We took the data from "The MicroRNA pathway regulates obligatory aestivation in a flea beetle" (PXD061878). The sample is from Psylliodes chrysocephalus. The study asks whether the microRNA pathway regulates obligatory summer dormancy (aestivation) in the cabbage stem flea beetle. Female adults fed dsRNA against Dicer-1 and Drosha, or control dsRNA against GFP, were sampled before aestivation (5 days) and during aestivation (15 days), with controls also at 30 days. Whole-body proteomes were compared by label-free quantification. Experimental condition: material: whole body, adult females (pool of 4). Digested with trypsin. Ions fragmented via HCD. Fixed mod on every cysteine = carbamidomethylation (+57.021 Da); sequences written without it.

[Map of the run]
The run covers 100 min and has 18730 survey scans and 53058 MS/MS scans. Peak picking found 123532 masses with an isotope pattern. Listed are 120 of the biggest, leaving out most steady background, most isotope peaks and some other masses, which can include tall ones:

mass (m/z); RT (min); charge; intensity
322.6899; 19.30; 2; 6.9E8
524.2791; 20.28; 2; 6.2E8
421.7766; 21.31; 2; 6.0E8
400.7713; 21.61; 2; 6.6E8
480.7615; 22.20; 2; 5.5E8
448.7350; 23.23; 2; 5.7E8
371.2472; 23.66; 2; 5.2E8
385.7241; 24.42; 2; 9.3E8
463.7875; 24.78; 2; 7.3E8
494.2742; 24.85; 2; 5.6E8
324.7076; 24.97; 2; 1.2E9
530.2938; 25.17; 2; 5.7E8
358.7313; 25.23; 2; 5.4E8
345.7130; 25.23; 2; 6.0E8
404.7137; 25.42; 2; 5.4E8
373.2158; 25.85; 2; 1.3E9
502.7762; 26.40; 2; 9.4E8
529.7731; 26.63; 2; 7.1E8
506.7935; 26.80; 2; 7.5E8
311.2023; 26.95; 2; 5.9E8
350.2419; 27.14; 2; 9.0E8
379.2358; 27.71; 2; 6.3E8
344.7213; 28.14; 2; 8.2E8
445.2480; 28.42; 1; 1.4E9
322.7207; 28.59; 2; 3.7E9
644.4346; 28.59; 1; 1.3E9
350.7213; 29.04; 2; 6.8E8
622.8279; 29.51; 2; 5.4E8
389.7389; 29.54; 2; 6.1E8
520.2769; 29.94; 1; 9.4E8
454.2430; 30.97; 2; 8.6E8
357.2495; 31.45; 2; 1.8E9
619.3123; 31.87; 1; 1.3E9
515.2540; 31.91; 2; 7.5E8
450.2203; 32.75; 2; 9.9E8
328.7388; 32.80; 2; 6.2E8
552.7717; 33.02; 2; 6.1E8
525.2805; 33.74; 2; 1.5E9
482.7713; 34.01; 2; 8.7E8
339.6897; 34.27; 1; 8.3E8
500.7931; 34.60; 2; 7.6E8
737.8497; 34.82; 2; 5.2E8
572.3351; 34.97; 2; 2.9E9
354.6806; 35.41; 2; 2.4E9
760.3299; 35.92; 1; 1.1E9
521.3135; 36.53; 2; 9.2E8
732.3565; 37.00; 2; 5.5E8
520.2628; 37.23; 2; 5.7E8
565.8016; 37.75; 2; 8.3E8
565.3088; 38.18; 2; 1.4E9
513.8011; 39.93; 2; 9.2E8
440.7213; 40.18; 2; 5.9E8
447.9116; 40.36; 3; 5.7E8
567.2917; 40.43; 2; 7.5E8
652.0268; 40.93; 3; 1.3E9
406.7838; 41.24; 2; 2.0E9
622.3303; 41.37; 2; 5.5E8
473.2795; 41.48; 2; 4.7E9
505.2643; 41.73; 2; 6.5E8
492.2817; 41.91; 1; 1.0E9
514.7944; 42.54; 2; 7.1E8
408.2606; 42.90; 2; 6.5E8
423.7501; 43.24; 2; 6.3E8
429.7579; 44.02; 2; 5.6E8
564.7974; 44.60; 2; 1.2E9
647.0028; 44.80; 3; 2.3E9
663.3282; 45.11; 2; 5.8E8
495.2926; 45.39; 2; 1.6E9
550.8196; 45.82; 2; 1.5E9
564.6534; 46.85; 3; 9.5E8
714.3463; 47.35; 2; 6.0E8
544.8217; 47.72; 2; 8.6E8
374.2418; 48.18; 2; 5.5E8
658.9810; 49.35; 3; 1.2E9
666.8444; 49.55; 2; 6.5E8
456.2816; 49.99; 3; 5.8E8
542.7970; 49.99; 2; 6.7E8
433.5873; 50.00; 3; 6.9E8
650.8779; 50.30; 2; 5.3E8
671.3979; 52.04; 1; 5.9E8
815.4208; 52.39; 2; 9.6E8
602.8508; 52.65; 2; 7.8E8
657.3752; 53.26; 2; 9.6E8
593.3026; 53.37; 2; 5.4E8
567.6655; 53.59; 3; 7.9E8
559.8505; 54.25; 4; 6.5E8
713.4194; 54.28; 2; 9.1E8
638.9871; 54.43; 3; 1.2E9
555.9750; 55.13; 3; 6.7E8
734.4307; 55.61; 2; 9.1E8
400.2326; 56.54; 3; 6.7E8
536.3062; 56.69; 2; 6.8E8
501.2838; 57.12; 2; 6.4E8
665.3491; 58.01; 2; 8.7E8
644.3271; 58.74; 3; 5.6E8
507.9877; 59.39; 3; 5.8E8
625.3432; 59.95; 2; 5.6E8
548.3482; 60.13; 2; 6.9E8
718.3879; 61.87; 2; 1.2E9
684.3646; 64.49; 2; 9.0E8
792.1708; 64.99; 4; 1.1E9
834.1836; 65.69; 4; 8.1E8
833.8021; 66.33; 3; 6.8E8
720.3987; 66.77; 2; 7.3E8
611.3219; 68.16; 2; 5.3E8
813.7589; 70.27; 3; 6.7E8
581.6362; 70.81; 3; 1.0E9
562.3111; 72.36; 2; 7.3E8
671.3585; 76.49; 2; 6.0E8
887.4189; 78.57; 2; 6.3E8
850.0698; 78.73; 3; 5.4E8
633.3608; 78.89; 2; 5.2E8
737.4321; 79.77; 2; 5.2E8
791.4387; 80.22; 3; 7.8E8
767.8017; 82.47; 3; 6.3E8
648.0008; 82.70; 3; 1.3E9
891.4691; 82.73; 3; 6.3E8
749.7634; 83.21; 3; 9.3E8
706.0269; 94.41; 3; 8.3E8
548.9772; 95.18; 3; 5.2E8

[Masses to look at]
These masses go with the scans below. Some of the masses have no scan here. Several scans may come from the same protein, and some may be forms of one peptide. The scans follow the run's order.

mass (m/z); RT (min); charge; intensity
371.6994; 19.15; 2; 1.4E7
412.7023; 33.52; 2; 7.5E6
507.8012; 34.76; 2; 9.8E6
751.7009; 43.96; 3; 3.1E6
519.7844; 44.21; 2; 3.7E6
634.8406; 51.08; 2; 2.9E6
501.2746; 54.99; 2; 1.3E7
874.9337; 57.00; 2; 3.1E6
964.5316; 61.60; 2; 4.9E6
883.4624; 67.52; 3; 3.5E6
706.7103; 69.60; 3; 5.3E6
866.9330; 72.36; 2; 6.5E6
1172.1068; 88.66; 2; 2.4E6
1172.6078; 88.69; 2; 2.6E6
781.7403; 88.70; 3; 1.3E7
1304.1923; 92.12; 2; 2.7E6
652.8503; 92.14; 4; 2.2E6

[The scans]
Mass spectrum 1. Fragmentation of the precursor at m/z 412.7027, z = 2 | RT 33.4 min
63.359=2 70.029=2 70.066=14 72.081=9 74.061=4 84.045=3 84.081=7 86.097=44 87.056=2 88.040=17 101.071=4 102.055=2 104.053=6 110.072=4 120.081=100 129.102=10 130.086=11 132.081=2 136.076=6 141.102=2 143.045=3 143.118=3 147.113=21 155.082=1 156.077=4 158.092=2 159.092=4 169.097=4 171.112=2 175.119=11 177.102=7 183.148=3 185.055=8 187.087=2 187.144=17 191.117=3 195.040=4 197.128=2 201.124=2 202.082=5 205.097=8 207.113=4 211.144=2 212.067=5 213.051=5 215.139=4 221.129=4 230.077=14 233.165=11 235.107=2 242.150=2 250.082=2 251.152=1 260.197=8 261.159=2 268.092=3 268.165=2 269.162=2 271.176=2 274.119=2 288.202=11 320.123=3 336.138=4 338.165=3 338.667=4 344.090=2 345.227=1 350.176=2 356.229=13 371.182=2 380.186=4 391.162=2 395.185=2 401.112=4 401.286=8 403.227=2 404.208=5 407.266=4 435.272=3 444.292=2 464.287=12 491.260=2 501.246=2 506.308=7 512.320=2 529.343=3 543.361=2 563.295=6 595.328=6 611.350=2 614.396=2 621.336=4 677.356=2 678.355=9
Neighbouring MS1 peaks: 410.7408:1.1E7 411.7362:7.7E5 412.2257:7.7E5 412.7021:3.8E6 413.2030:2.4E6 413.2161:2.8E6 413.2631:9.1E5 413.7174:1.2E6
Fragment assignments: 120.08 imm F, 86.10 imm L/I, 147.11 y1+, 88.04 a1+, 230.08 b2+, 464.29 y4+, 130.09 y1-NH3+, 233.17 int. FL-CO, 129.10 y1-H2O+, 260.20 y2+, 205.10 int. GF, 177.10 int. GF-CO, 84.08 imm K-NH3, 595.33 y5+, 104.05 imm M, 213.05 b2-NH3+, 202.08 a2+, 212.07 b2-H2O+, 401.11 b4-NH3+, 407.27 y3+, 336.14 int. MGF, 261.16 int. FL, 344.09 b3-NH3+, 87.06 imm N
Plausible peptides: {"DNMGFLK": "85%", "another sequence or form": "15%"}
Source protein: glycerol kinase (PSYICH_LOCUS2787, A0A9P0CCL2)
Further peaks fit a co-eluting peptide: LPAVVGIR [z=2] - 175.12 y1+, 211.14 b2+, 288.20 y2+, 345.23 y3+, 444.29 y4+, 543.36 y5+, 614.40 y6+

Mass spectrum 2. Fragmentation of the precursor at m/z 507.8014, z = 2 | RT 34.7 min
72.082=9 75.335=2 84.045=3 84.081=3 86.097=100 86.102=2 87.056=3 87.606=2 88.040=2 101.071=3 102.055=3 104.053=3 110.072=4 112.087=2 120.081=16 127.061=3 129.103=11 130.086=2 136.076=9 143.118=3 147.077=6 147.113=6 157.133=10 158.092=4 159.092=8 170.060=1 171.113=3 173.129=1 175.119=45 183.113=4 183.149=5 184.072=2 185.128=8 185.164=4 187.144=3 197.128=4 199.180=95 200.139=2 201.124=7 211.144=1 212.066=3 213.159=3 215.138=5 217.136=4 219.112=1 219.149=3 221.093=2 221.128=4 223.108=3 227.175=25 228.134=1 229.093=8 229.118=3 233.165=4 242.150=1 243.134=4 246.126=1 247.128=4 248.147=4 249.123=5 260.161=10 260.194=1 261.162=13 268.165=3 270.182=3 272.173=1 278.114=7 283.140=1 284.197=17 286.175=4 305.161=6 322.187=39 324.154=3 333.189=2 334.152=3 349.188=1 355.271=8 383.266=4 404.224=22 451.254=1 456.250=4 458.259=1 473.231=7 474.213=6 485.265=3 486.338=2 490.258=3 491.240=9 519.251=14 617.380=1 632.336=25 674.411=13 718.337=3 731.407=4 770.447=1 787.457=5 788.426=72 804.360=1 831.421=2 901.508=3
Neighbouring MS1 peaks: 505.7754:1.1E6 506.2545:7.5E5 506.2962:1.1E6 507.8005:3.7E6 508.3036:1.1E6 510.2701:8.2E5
Fragment assignments: 86.10 imm L/I, 199.18 a2+, 788.43 y8+, 175.12 y1+, 227.18 b2+, 632.34 y6+, 404.22 y4+, 284.20 b3+, 519.25 y5+, 72.08 imm V, 355.27 a4+, 201.12 int. ID-CO, 158.09 y1-NH3+, 731.41 y7+, 383.27 b4+, 185.16 int. VI-CO, 171.11 int. IG, 143.12 int. IG-CO, 213.16 int. VI, 229.12 int. ID, 901.51 y9+, 270.18 int. IGV, 88.04 imm D, 333.19 y3+, 112.09 imm R-NH3, 451.25 y9++
Plausible peptides: {"LIGVIDAGTR": "99%"}
Source protein: glycerol kinase (PSYICH_LOCUS2787, A0A9P0CCL2)

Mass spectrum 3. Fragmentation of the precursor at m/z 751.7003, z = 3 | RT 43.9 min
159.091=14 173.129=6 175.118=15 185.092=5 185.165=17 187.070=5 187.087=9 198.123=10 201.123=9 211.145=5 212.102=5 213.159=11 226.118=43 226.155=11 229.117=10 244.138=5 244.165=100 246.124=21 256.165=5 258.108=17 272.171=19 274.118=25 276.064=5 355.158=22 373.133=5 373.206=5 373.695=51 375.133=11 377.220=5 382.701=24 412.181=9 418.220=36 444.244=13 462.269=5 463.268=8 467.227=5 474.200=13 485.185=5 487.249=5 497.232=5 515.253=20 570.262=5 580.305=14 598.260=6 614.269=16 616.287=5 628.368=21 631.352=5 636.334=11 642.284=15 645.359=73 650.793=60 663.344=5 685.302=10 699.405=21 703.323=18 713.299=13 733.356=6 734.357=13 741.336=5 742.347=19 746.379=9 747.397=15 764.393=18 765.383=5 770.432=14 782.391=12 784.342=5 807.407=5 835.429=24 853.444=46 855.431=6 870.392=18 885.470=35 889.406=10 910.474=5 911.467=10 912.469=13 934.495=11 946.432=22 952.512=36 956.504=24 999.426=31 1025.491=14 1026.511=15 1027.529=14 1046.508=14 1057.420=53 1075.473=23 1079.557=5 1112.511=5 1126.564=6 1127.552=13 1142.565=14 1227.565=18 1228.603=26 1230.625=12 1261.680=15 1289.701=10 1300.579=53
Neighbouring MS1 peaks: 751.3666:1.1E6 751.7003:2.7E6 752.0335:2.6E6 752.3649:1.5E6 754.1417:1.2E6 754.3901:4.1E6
Fragment assignments: 244.17 y2+, 650.79 y11++, 1300.58 y11+, 853.44 b8+, 952.51 b9+, 418.22 b8-H2O++, 835.43 b8-H2O+, 382.70 b7-H2O++, 1075.47 y9+, 355.16 int. PQE, 946.43 y8+, 764.39 b7-H2O+, 703.32 y6+, 642.28 y11-NH3++, 159.09 imm W, 580.31 b5+, 782.39 b7+, 934.50 b9-H2O+, 226.16 y2-H2O+, 889.41 y7+, 685.30 y6-H2O+, 412.18 int. PQEG, 598.26 int. PQEGW, 373.21 int. TTAV, 663.34 b6-H2O+, 467.23 b4+, 487.25 y4+, 373.13 int. EQD, 616.29 y5+
Plausible peptides: {"HTIDITTAVPQEGWSEQDPK at M+1": "99%"}
Source protein: glycerol kinase (PSYICH_LOCUS2787, A0A9P0CCL2)

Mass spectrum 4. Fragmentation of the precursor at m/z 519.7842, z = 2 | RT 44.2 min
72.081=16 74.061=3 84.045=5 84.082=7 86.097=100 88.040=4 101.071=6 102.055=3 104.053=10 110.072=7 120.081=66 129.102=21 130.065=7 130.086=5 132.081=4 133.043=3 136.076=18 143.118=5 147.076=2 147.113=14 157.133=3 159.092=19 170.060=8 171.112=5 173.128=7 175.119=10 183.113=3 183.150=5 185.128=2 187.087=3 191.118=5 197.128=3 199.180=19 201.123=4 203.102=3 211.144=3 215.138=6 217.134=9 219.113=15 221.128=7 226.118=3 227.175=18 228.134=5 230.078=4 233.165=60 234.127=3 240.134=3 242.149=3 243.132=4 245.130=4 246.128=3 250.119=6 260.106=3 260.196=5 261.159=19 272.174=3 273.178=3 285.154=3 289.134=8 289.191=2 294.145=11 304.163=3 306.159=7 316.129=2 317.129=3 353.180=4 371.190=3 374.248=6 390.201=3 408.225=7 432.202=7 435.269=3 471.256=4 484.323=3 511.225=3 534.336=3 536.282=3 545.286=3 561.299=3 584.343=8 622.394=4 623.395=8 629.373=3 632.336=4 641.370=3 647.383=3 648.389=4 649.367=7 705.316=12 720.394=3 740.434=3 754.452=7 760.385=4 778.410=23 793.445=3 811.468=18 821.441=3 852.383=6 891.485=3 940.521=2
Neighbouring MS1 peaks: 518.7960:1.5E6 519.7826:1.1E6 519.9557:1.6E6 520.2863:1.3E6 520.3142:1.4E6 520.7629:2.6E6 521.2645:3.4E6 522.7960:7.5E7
Fragment assignments: 86.10 imm L/I, 120.08 imm F, 233.17 a2+, 778.41 b6+, 129.10 y1-H2O+, 261.16 b2+, 147.11 y1+, 408.23 y3+, 649.37 y5+, 84.08 imm K-NH3, 101.07 imm Q, 130.09 y1-NH3+, 84.05 imm E-H2O, 353.18 int. ELQ-H2O, 632.34 y5-NH3+, 536.28 y4+, 371.19 int. ELQ, 390.20 b3+, 891.49 y7+, 102.06 imm E
Plausible peptides: {"FIELQFNK": "99%"}
Source protein: Dilute class unconventional myosin (PSYICH_LOCUS10369, A0A9P0CVF7)

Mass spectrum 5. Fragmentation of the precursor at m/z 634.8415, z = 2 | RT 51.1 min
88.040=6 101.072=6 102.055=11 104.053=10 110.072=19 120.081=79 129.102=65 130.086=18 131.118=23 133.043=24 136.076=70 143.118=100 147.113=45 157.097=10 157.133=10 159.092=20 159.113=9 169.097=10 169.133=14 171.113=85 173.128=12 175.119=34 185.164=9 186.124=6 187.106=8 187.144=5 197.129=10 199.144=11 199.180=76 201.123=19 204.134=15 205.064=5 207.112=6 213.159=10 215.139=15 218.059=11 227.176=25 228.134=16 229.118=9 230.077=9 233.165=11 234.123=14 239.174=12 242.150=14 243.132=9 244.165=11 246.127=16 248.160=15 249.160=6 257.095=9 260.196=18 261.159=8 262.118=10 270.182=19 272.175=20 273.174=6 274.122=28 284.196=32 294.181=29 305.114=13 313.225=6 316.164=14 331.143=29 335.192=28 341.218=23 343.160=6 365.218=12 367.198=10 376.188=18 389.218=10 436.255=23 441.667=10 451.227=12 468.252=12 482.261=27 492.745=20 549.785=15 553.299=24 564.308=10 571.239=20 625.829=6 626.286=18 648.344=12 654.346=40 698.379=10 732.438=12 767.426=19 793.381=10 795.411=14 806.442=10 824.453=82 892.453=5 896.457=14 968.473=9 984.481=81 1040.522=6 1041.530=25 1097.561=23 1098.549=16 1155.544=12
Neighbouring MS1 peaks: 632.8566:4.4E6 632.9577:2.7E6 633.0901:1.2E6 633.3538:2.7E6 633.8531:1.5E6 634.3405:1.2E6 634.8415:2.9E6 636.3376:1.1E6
Fragment assignments: 143.12 a2+, 171.11 b2+, 824.45 y8+, 984.48 y9+, 120.08 imm F, 129.10 y1-H2O+, 147.11 y1+, 654.35 y6+, 284.20 b3+, 331.14 int. ICG, 335.19 y3+, 482.26 y4+, 553.30 y5+, 133.04 imm C(cam), 1097.56 y10+, 492.75 y9++, 767.43 y7+, 130.09 y1-NH3+, 248.16 y2+, 806.44 y8-H2O+, 625.83 precursor-NH3++
Plausible peptides: {"GIICGLTAFSTK at M+1": "99%"}
Source protein: glycerol kinase (PSYICH_LOCUS2787, A0A9P0CCL2)

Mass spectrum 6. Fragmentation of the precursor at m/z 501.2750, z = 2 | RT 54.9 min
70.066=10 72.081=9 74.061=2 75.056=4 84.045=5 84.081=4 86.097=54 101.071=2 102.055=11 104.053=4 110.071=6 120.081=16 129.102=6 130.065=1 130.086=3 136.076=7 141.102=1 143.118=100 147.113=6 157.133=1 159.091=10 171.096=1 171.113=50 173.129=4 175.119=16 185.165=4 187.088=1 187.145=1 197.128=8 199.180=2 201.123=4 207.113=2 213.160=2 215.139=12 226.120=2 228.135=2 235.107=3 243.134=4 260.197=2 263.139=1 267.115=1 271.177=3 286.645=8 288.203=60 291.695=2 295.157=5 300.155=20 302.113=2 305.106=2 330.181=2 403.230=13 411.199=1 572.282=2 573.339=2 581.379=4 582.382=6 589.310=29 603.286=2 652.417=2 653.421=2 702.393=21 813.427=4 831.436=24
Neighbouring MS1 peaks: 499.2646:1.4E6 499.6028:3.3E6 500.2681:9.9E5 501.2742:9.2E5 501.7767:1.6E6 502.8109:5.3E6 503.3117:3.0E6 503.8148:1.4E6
Fragment assignments: 143.12 a2+, 288.20 y2+, 86.10 imm L/I, 171.11 b2+, 589.31 y4+, 831.44 y6+, 702.39 y5+, 300.16 b3+, 175.12 y1+, 403.23 y3+, 215.14 int. IE-CO, 102.06 imm E, 159.09 imm W, 286.65 y4-NH3++, 84.05 imm E-H2O, 295.16 y4++, 813.43 y6-H2O+, 243.13 int. IE, 271.18 y2-NH3+, 302.11 int. WD, 572.28 y4-NH3+
Plausible peptides: {"GIEIWDIR": "99%"}
Source protein: glycerol kinase (PSYICH_LOCUS2787, A0A9P0CCL2)

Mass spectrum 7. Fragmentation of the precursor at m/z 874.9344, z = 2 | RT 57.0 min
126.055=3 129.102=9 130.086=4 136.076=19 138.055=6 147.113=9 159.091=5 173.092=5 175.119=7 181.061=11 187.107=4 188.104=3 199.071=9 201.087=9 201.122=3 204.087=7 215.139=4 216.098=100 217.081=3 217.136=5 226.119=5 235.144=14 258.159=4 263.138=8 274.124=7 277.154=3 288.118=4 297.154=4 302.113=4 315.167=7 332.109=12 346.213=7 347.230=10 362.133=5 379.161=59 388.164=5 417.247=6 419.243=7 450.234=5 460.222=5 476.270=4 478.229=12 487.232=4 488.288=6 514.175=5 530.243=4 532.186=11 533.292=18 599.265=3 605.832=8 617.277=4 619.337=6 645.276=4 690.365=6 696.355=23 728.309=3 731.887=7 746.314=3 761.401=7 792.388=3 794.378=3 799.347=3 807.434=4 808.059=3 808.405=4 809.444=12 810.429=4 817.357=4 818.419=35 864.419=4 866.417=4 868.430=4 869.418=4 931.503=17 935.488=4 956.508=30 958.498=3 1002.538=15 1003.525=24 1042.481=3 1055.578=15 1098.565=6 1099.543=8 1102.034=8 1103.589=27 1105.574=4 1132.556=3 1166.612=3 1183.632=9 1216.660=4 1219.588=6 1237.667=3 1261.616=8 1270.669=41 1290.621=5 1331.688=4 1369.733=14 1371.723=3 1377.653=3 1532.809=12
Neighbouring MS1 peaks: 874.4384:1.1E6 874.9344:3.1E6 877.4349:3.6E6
Fragment assignments: 818.42 y10+, 1103.59 y13+, 931.50 y11+, 1002.54 y12+, 332.11 int. SED, 532.19 b5+, 201.09 b2+, 129.10 y1-H2O+, 147.11 y1+, 274.12 int. AAM, 761.40 y9+, 346.21 y4+, 417.25 y5+, 690.37 y8+, 488.29 y6+, 173.09 a2+, 514.18 b5-H2O+, 817.36 b8+, 645.28 b6+, 617.28 a6+, 1216.66 y14+, 130.09 y1-NH3+, 1331.69 y15+, 288.12 b3+, 746.31 b7+, 201.12 y2-NH3+, 728.31 b7-H2O+, 799.35 b8-H2O+
Plausible peptides: {"AESEDITALGAAMAAGAAK at M+1": "99%"}
Source protein: glycerol kinase (PSYICH_LOCUS2787, A0A9P0CCL2)

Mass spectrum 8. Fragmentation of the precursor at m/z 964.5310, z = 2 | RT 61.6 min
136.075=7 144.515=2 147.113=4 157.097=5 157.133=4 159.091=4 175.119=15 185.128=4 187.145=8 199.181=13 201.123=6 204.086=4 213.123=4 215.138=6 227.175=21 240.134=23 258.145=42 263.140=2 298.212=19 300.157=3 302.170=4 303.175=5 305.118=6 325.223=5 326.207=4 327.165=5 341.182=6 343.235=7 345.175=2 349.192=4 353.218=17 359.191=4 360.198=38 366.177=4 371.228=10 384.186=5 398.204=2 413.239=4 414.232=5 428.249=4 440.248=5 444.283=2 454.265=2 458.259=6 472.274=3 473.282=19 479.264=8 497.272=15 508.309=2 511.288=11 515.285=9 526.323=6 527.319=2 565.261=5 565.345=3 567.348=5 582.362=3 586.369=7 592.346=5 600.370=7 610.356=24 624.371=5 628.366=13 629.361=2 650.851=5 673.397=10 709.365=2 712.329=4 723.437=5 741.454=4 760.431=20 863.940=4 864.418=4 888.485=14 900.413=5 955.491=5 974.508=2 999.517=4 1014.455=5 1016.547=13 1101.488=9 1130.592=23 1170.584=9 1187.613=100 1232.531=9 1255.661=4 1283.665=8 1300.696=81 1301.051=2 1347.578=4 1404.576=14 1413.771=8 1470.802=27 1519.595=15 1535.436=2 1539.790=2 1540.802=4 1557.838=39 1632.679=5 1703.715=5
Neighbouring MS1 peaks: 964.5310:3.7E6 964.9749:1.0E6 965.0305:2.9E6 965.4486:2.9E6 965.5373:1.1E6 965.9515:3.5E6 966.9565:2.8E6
Fragment assignments: 1187.61 y11+, 1300.70 y12+, 258.15 b3+, 1557.84 y15+, 360.20 y3+, 1470.80 y14+, 610.36 b7-H2O+, 240.13 b3-H2O+, 1130.59 y10+, 760.43 y7+, 473.28 y4+, 353.22 b4-H2O+, 175.12 y1+, 497.27 b6-H2O+, 888.49 y8+, 1016.55 y9+, 628.37 b7+, 371.23 b4+, 673.40 y6+, 1170.58 y11-NH3+, 515.29 b6+, 1413.77 y13+, 1283.67 y12-NH3+, 187.15 int. TI-CO, 600.37 a7+, 586.37 y5+, 343.24 a4+, 201.12 int. VT, 215.14 int. TI, 458.26 b5+, 650.85 y12++, 723.44 b8-H2O+, 303.18 y2+, 440.25 b5-H2O+, 157.10 b2+, 359.19 int. TISG, 302.17 int. TIS, 1540.80 y15-NH3+, 741.45 b8+, 999.52 y9-NH3+, 1255.66 b13+
Plausible peptides: {"GVTISGILGNQQSSLLGQR": "99%"}
Source protein: glycerol kinase (PSYICH_LOCUS2787, A0A9P0CCL2)
Further peaks fit a co-eluting peptide: ILALDGDMSNSTFSEAMK [z=2] - 147.11 y1+, 227.18 b2+, 298.21 b3+, 349.19 y3+, 526.32 b5+, 565.26 y5+, 712.33 y6+, 900.41 y8+, 1014.46 y9+, 1101.49 y10+, 1232.53 y11+, 1404.58 y13+, 1519.60 y14+, 1632.68 y15+, 1703.72 y16+

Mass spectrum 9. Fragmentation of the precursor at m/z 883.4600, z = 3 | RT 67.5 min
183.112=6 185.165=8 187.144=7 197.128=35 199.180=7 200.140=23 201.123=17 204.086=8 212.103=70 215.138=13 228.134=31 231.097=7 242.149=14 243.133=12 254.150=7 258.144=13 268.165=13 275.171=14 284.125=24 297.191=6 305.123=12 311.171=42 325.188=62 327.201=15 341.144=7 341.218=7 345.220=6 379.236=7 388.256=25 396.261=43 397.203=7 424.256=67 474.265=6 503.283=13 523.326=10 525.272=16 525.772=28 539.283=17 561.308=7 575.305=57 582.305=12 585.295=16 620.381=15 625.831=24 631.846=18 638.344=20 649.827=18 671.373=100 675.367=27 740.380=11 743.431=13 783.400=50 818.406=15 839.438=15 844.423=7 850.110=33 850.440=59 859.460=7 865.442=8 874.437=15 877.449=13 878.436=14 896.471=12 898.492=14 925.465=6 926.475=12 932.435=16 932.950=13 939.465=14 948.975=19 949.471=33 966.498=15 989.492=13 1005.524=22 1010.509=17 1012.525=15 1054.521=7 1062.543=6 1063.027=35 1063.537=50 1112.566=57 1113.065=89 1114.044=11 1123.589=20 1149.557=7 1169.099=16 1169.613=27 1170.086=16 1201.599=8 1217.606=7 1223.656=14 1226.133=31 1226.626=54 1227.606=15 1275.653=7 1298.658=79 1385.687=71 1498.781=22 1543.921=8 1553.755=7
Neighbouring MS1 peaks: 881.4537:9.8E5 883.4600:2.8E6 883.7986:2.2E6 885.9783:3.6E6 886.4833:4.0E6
Fragment assignments: 671.37 y6+, 1113.07 y21++ 13C, 1298.66 y12+, 1385.69 y13+, 212.10 int. PN, 424.26 b4+, 325.19 int. PNI, 850.44 y24+++ 13C, 575.31 b11++, 1112.57 y21++, 1226.63 y23++ 13C, 1063.54 y20++ 13C, 396.26 a4+, 311.17 b3+, 197.13 b2+, 1063.03 y20++, 949.47 y18++ 13C, 850.11 y24+++, 228.13 int. NI, 1226.13 y23++, 675.37 b13++, 388.26 y3+, 284.13 int. PAD, 200.14 int. NI-CO, 1005.52 y19++, 1498.78 y14+, 638.34 b6+, 948.98 y18++, 649.83 y12++, 631.85 b12++, 539.28 int. PNIVD, 1010.51 y9-NH3+, 201.12 int. IS, 1169.10 y22++, 327.20 int. NIV, 818.41 y15++, 275.17 y2+, 898.49 y8+, 242.15 int. LQ, 258.14 y2-NH3+, 877.45 precursor-NH3+++, 503.28 y4+, 523.33 b5+, 1201.60 y11+, 1217.61 y23-NH3++, 1054.52 y20-NH3++, 183.11 int. IS-H2O
Plausible peptides: {"VPNIVDIGGFHISPSSENLPADLQK at M+1": "99%"}
Source protein: UDP-glucuronosyltransferase (PSYICH_LOCUS2902, A0A9P0CH27)

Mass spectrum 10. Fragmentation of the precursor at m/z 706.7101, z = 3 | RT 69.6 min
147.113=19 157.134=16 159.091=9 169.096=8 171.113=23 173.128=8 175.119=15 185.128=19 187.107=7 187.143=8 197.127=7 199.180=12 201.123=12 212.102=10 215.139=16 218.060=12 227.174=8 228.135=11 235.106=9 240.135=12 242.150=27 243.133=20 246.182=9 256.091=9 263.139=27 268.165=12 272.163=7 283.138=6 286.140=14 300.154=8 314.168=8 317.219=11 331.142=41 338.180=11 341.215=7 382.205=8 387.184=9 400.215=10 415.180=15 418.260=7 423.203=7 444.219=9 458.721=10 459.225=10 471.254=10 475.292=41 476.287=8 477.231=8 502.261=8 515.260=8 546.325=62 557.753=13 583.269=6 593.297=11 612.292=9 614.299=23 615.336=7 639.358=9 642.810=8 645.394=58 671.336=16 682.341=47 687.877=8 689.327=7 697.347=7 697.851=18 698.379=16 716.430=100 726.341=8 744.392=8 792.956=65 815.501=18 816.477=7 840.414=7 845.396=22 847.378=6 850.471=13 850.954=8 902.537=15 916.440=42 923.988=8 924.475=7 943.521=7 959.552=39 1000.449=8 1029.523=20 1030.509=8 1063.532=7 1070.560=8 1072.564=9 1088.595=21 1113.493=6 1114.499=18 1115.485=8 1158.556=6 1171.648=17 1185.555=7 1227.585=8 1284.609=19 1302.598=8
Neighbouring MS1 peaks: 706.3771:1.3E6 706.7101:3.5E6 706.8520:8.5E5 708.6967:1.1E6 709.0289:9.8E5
Fragment assignments: 716.43 y8+, 546.33 y6+, 645.39 y7+, 682.34 b7+, 916.44 b9+, 475.29 y5+, 959.55 y11+, 263.14 int. VY, 242.15 int. AVA, 171.11 b2+, 845.40 b8+, 1088.60 y12+, 1029.52 b10+, 243.13 int. LE, 1284.61 b13-H2O+, 185.13 int. AL, 147.11 y1+, 815.50 y9+, 157.13 int. AL-CO, 215.14 int. LE-CO, 415.18 b4+, 902.54 y10+, 286.14 b3+, 268.17 int. PAV, 201.12 y4-NH3++, 228.14 int. VAG, 317.22 y3+, 246.18 y2+, 387.18 a4+, 235.11 int. YA, 477.23 int. YALE, 314.17 int. ALE, 300.15 int. LEG, 169.10 int. PA, 418.26 y4+, 341.22 int. VAVA, 187.11 int. SV, 583.27 b6+, 1158.56 b11+
Plausible peptides: {"LGDEPAVYALEGSVAVAGTAVK at M+1": "99%"}
Source protein: glycerol kinase (PSYICH_LOCUS2787, A0A9P0CCL2)

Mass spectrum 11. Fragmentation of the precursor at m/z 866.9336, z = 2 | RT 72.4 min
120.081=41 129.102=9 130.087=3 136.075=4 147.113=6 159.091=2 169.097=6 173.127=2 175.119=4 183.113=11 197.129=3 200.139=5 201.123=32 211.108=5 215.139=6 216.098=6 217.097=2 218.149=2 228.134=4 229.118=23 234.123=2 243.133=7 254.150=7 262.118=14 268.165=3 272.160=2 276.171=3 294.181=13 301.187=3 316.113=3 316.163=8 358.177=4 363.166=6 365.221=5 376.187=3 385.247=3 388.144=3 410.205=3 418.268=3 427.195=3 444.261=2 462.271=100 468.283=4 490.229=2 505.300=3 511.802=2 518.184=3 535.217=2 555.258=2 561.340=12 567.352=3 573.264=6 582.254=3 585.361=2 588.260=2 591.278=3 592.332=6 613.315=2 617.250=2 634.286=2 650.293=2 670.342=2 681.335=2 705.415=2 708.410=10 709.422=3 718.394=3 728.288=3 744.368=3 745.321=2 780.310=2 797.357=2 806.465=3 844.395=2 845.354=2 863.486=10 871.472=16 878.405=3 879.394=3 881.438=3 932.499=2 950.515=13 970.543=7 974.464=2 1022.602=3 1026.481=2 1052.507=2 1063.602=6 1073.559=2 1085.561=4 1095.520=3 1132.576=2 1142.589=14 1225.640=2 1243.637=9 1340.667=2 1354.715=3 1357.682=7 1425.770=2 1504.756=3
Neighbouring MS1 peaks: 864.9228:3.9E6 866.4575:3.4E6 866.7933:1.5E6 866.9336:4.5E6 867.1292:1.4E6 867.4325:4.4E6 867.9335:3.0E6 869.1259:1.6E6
Fragment assignments: 462.27 y4+, 120.08 imm F, 201.12 a2+, 229.12 b2+, 871.47 y7+, 262.12 int. FN, 1142.59 y10+, 294.18 y2+, 561.34 y5+, 708.41 y6+, 1243.64 y11+, 129.10 y1-H2O+, 316.16 int. PAF, 970.54 y8+, 1357.68 y12+, 573.26 b5-H2O+, 216.10 int. NT, 169.10 int. PA, 363.17 int. FNT, 147.11 y1+, 365.22 y3+, 211.11 b2-H2O+, 1085.56 y9+, 358.18 b3-H2O+, 136.08 imm Y, 376.19 b3+, 744.37 y13-NH3++, 1504.76 y13+, 130.09 y1-NH3+, 410.21 int. VYF, 591.28 b5+, 276.17 y2-H2O+, 268.17 int. VPA, 197.13 int. VP, 388.14 int. NTGD, 1340.67 y12-NH3+, 444.26 y4-H2O+, 613.32 y11-H2O++, 670.34 y12-H2O++, 490.23 b4+, 234.12 int. FN-CO, 1225.64 y11-H2O+, 745.32 b7-H2O+
Plausible peptides: {"EVFNTGDVYFVPAFK": "99%"}
Source protein: glycerol kinase (PSYICH_LOCUS2787, A0A9P0CCL2)

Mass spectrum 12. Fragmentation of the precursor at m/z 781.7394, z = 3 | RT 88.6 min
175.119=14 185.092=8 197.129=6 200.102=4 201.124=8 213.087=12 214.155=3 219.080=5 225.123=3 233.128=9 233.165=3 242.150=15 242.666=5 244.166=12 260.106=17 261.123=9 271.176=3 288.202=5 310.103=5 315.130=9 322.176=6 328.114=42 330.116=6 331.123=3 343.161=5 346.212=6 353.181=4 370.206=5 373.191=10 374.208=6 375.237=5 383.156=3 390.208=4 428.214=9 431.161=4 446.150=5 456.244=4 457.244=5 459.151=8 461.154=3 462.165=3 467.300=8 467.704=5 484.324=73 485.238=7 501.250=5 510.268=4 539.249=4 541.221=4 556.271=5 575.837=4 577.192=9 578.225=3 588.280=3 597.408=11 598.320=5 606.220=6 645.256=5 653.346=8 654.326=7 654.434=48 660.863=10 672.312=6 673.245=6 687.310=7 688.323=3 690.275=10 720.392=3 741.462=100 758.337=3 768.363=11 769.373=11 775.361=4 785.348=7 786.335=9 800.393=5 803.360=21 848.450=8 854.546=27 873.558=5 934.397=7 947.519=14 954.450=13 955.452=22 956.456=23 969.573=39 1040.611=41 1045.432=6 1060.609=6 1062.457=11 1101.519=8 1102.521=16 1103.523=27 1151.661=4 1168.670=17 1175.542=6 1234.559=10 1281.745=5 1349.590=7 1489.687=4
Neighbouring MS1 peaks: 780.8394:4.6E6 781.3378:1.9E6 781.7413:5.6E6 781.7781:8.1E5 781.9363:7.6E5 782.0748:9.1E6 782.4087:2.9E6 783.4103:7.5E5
Fragment assignments: 741.46 y7+, 484.32 y4+, 654.43 y6+, 1040.61 y10+, 969.57 y9+, 854.55 y8+, 803.36 b7+, 1168.67 y11+, 260.11 int. MQ, 242.15 int. QL, 175.12 y1+, 1062.46 b9+, 597.41 y5+, 373.19 int. LMQ, 690.28 b6+, 315.13 int. QAD, 428.21 int. LQAD, 786.34 b7-NH3+, 577.19 b5+, 467.30 y4-NH3+, 201.12 int. IS, 934.40 b8+, 785.35 b7-H2O+, 330.12 b3-H2O+, 1175.54 b10+, 197.13 int. PV, 673.25 b6-NH3+, 1045.43 b9-NH3+, 446.15 int. SEND, 242.67 y4++, 1281.75 y12+, 288.20 y2+, 219.08 b2+, 501.25 int. MQLQ, 343.16 int. NDL, 370.21 int. QLQ, 200.10 int. QA, 575.84 y11-H2O++, 456.24 int. NDLL, 775.36 a7+, 462.17 b4+, 331.12 int. SEN, 214.16 int. QL-CO, 271.18 y2-NH3+
Plausible peptides: {"MSENDLLMQLQADISGIPVIR": "99%"}
Source protein: glycerol kinase (PSYICH_LOCUS2787, A0A9P0CCL2)

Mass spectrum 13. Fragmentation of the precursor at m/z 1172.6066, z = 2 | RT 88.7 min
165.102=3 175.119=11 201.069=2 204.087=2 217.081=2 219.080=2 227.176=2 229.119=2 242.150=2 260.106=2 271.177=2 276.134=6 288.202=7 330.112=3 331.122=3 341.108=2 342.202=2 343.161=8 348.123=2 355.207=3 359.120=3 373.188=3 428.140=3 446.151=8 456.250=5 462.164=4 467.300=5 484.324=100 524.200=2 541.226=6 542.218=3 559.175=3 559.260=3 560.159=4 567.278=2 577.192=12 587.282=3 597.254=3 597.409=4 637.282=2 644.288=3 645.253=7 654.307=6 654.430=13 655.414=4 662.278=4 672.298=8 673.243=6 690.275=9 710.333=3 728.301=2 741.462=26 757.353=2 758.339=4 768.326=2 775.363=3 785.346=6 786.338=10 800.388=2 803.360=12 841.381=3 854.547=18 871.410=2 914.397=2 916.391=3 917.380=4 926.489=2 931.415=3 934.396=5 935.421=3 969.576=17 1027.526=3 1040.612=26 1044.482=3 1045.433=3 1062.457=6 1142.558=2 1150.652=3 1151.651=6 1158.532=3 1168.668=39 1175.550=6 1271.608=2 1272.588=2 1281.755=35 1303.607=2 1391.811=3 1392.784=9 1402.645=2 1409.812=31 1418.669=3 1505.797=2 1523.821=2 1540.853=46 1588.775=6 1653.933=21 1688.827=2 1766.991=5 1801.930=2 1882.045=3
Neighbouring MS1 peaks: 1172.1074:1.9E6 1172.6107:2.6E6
Fragment assignments: 484.32 y4+, 1540.85 y14+, 1168.67 y11+, 1281.76 y12+, 1409.81 y13+, 741.46 y7+, 1040.61 y10+, 1653.93 y15+, 854.55 y8+, 969.58 y9+, 654.43 y6+, 577.19 b5+, 803.36 b7+, 175.12 y1+, 786.34 b7-NH3+, 690.28 b6+, 1392.78 y13-NH3+, 446.15 int. SEND, 343.16 int. NDL, 288.20 y2+, 1151.65 y11-NH3+, 1175.55 b10+, 785.35 b7-H2O+, 673.24 b6-NH3+, 1062.46 b9+, 934.40 b8+, 467.30 y4-NH3+, 662.28 a6+, 597.41 y5+, 917.38 b8-NH3+, 462.16 b4+, 1045.43 b9-NH3+, 331.12 int. SEN, 373.19 int. LMQ, 1391.81 y13-H2O+, 359.12 int. END, 330.11 b3-H2O+, 1150.65 y11-H2O+, 559.18 b5-H2O+, 775.36 a7+, 916.39 b8-H2O+, 1882.05 y17+, 1523.82 y14-NH3+, 342.20 int. DLL, 219.08 b2+, 341.11 int. END-H2O, 227.18 int. LL, 229.12 int. DL, 201.07 b2-H2O+, 260.11 int. MQ, 217.08 int. SE, 242.15 int. QL, 348.12 b3+, 1303.61 b11+, 271.18 y2-NH3+
Plausible peptides: {"MSENDLLMQLQADISGIPVIR at M+1": "99%"}
Source protein: glycerol kinase (PSYICH_LOCUS2787, A0A9P0CCL2)

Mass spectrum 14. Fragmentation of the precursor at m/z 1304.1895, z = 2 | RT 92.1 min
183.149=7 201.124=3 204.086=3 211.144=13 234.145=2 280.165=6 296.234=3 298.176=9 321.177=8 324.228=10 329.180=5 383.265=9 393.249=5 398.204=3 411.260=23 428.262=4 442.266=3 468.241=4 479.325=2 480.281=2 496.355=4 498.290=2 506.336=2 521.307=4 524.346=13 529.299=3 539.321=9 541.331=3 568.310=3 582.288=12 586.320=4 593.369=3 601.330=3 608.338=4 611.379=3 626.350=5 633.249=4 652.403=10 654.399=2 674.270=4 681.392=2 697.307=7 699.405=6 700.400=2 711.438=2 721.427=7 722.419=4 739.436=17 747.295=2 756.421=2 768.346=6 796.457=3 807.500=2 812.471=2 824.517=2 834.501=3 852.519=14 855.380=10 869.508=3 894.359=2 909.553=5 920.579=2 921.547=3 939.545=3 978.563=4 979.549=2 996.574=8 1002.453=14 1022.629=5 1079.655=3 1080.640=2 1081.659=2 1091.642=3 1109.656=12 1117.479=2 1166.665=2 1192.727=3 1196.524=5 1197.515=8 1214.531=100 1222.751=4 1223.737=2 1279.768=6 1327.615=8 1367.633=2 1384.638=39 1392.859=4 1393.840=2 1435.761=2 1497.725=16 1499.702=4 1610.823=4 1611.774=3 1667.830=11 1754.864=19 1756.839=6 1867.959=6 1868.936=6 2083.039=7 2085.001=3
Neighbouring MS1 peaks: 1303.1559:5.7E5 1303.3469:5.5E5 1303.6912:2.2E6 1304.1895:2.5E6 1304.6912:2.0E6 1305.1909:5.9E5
Fragment assignments: 739.44 b8+, 383.27 b4+, 996.57 b10+, 721.43 b8-H2O+, 1868.94 y15+, 978.56 b10-H2O+, 496.36 b5+, 611.38 b6+, 1611.77 y13+, 593.37 b6-H2O+, 711.44 a8+, 979.55 b10-NH3+
Plausible peptides: {"LIGVIDAGTRTVQ(deam)FCVFRTSHTK": "30%", "LIGVIDAGTRTVQFCVFRTSHTK at M+1": "20%", "another sequence or form": "50%"}
Source protein: glycerol kinase (PSYICH_LOCUS2787, A0A9P0CCL2), if the peptide is right

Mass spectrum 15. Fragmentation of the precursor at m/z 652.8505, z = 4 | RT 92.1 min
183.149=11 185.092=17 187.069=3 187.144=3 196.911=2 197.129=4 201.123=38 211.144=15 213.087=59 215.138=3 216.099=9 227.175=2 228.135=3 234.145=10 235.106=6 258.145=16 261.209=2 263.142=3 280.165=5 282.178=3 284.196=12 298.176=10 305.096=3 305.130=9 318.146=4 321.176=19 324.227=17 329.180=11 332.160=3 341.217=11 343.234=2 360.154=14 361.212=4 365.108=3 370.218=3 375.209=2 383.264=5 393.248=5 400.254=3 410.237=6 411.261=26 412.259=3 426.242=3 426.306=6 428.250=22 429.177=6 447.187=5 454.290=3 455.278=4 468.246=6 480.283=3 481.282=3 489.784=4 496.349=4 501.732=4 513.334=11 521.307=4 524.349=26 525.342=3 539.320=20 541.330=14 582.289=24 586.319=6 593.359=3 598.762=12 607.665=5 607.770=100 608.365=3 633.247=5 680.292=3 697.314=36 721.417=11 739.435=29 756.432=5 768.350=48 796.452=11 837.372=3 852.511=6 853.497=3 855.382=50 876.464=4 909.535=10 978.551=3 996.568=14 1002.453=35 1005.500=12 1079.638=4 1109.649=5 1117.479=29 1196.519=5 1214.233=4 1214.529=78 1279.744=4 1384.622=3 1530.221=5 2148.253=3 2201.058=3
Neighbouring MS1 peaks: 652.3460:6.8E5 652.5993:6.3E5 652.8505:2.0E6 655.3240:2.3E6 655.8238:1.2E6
Fragment assignments: 739.44 b8+, 284.20 b3+, 721.42 b8-H2O+, 383.26 b4+, 496.35 b5+, 876.46 y7+, 489.78 b10-H2O++, 593.36 b6-H2O+, 227.18 b2+
Plausible peptides: {"LIGVIDAGTRTVQFCVFRTSHTK at M+2": "40%", "LIGVIDAGTRTVQ(deam)FCVFRTSHTK at M+1": "20%", "another sequence or form": "40%"}
Source protein: glycerol kinase (PSYICH_LOCUS2787, A0A9P0CCL2), if the peptide is right

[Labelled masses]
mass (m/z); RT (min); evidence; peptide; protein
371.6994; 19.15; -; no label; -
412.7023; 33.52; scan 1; DNMGFLK; glycerol kinase (A0A9P0CCL2)
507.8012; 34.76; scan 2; LIGVIDAGTR; glycerol kinase (A0A9P0CCL2)
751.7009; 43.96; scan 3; HTIDITTAVPQEGWSEQDPK at M+1; glycerol kinase (A0A9P0CCL2)
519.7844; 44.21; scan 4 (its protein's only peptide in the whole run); FIELQFNK; Dilute class unconventional myosin (A0A9P0CVF7) (rests on one peptide)
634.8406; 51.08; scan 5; GIICGLTAFSTK at M+1; glycerol kinase (A0A9P0CCL2)
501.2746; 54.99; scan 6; GIEIWDIR; glycerol kinase (A0A9P0CCL2)
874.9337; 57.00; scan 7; AESEDITALGAAMAAGAAK at M+1; glycerol kinase (A0A9P0CCL2)
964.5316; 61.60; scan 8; GVTISGILGNQQSSLLGQR; glycerol kinase (A0A9P0CCL2)
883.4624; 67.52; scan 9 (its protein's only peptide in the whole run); VPNIVDIGGFHISPSSENLPADLQK at M+1; UDP-glucuronosyltransferase (A0A9P0CH27) (rests on one peptide)
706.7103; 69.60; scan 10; LGDEPAVYALEGSVAVAGTAVK at M+1; glycerol kinase (A0A9P0CCL2)
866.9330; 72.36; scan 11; EVFNTGDVYFVPAFK; glycerol kinase (A0A9P0CCL2)
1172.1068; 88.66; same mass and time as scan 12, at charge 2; MSENDLLMQLQADISGIPVIR; glycerol kinase (A0A9P0CCL2)
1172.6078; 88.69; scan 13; MSENDLLMQLQADISGIPVIR at M+1; glycerol kinase (A0A9P0CCL2)
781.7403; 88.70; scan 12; MSENDLLMQLQADISGIPVIR; glycerol kinase (A0A9P0CCL2)
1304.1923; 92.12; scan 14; LIGVIDAGTRTVQ(deam)FCVFRTSHTK (only a guess); glycerol kinase (A0A9P0CCL2), if the peptide is right
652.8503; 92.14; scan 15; LIGVIDAGTRTVQFCVFRTSHTK at M+2 (only a guess); glycerol kinase (A0A9P0CCL2), if the peptide is right

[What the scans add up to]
- Scans 1, 2, 3, 5, 6, 7, 8, 10, 11, 12 and 13: 10 peptides of glycerol kinase (PSYICH_LOCUS2787, A0A9P0CCL2). These scans cover residues 11-20, 38-57, 249-267, 307-328, 332-338, 350-364, 377-388 and 427-474 of its 557 residues. Scans 14 and 15 may belong here too.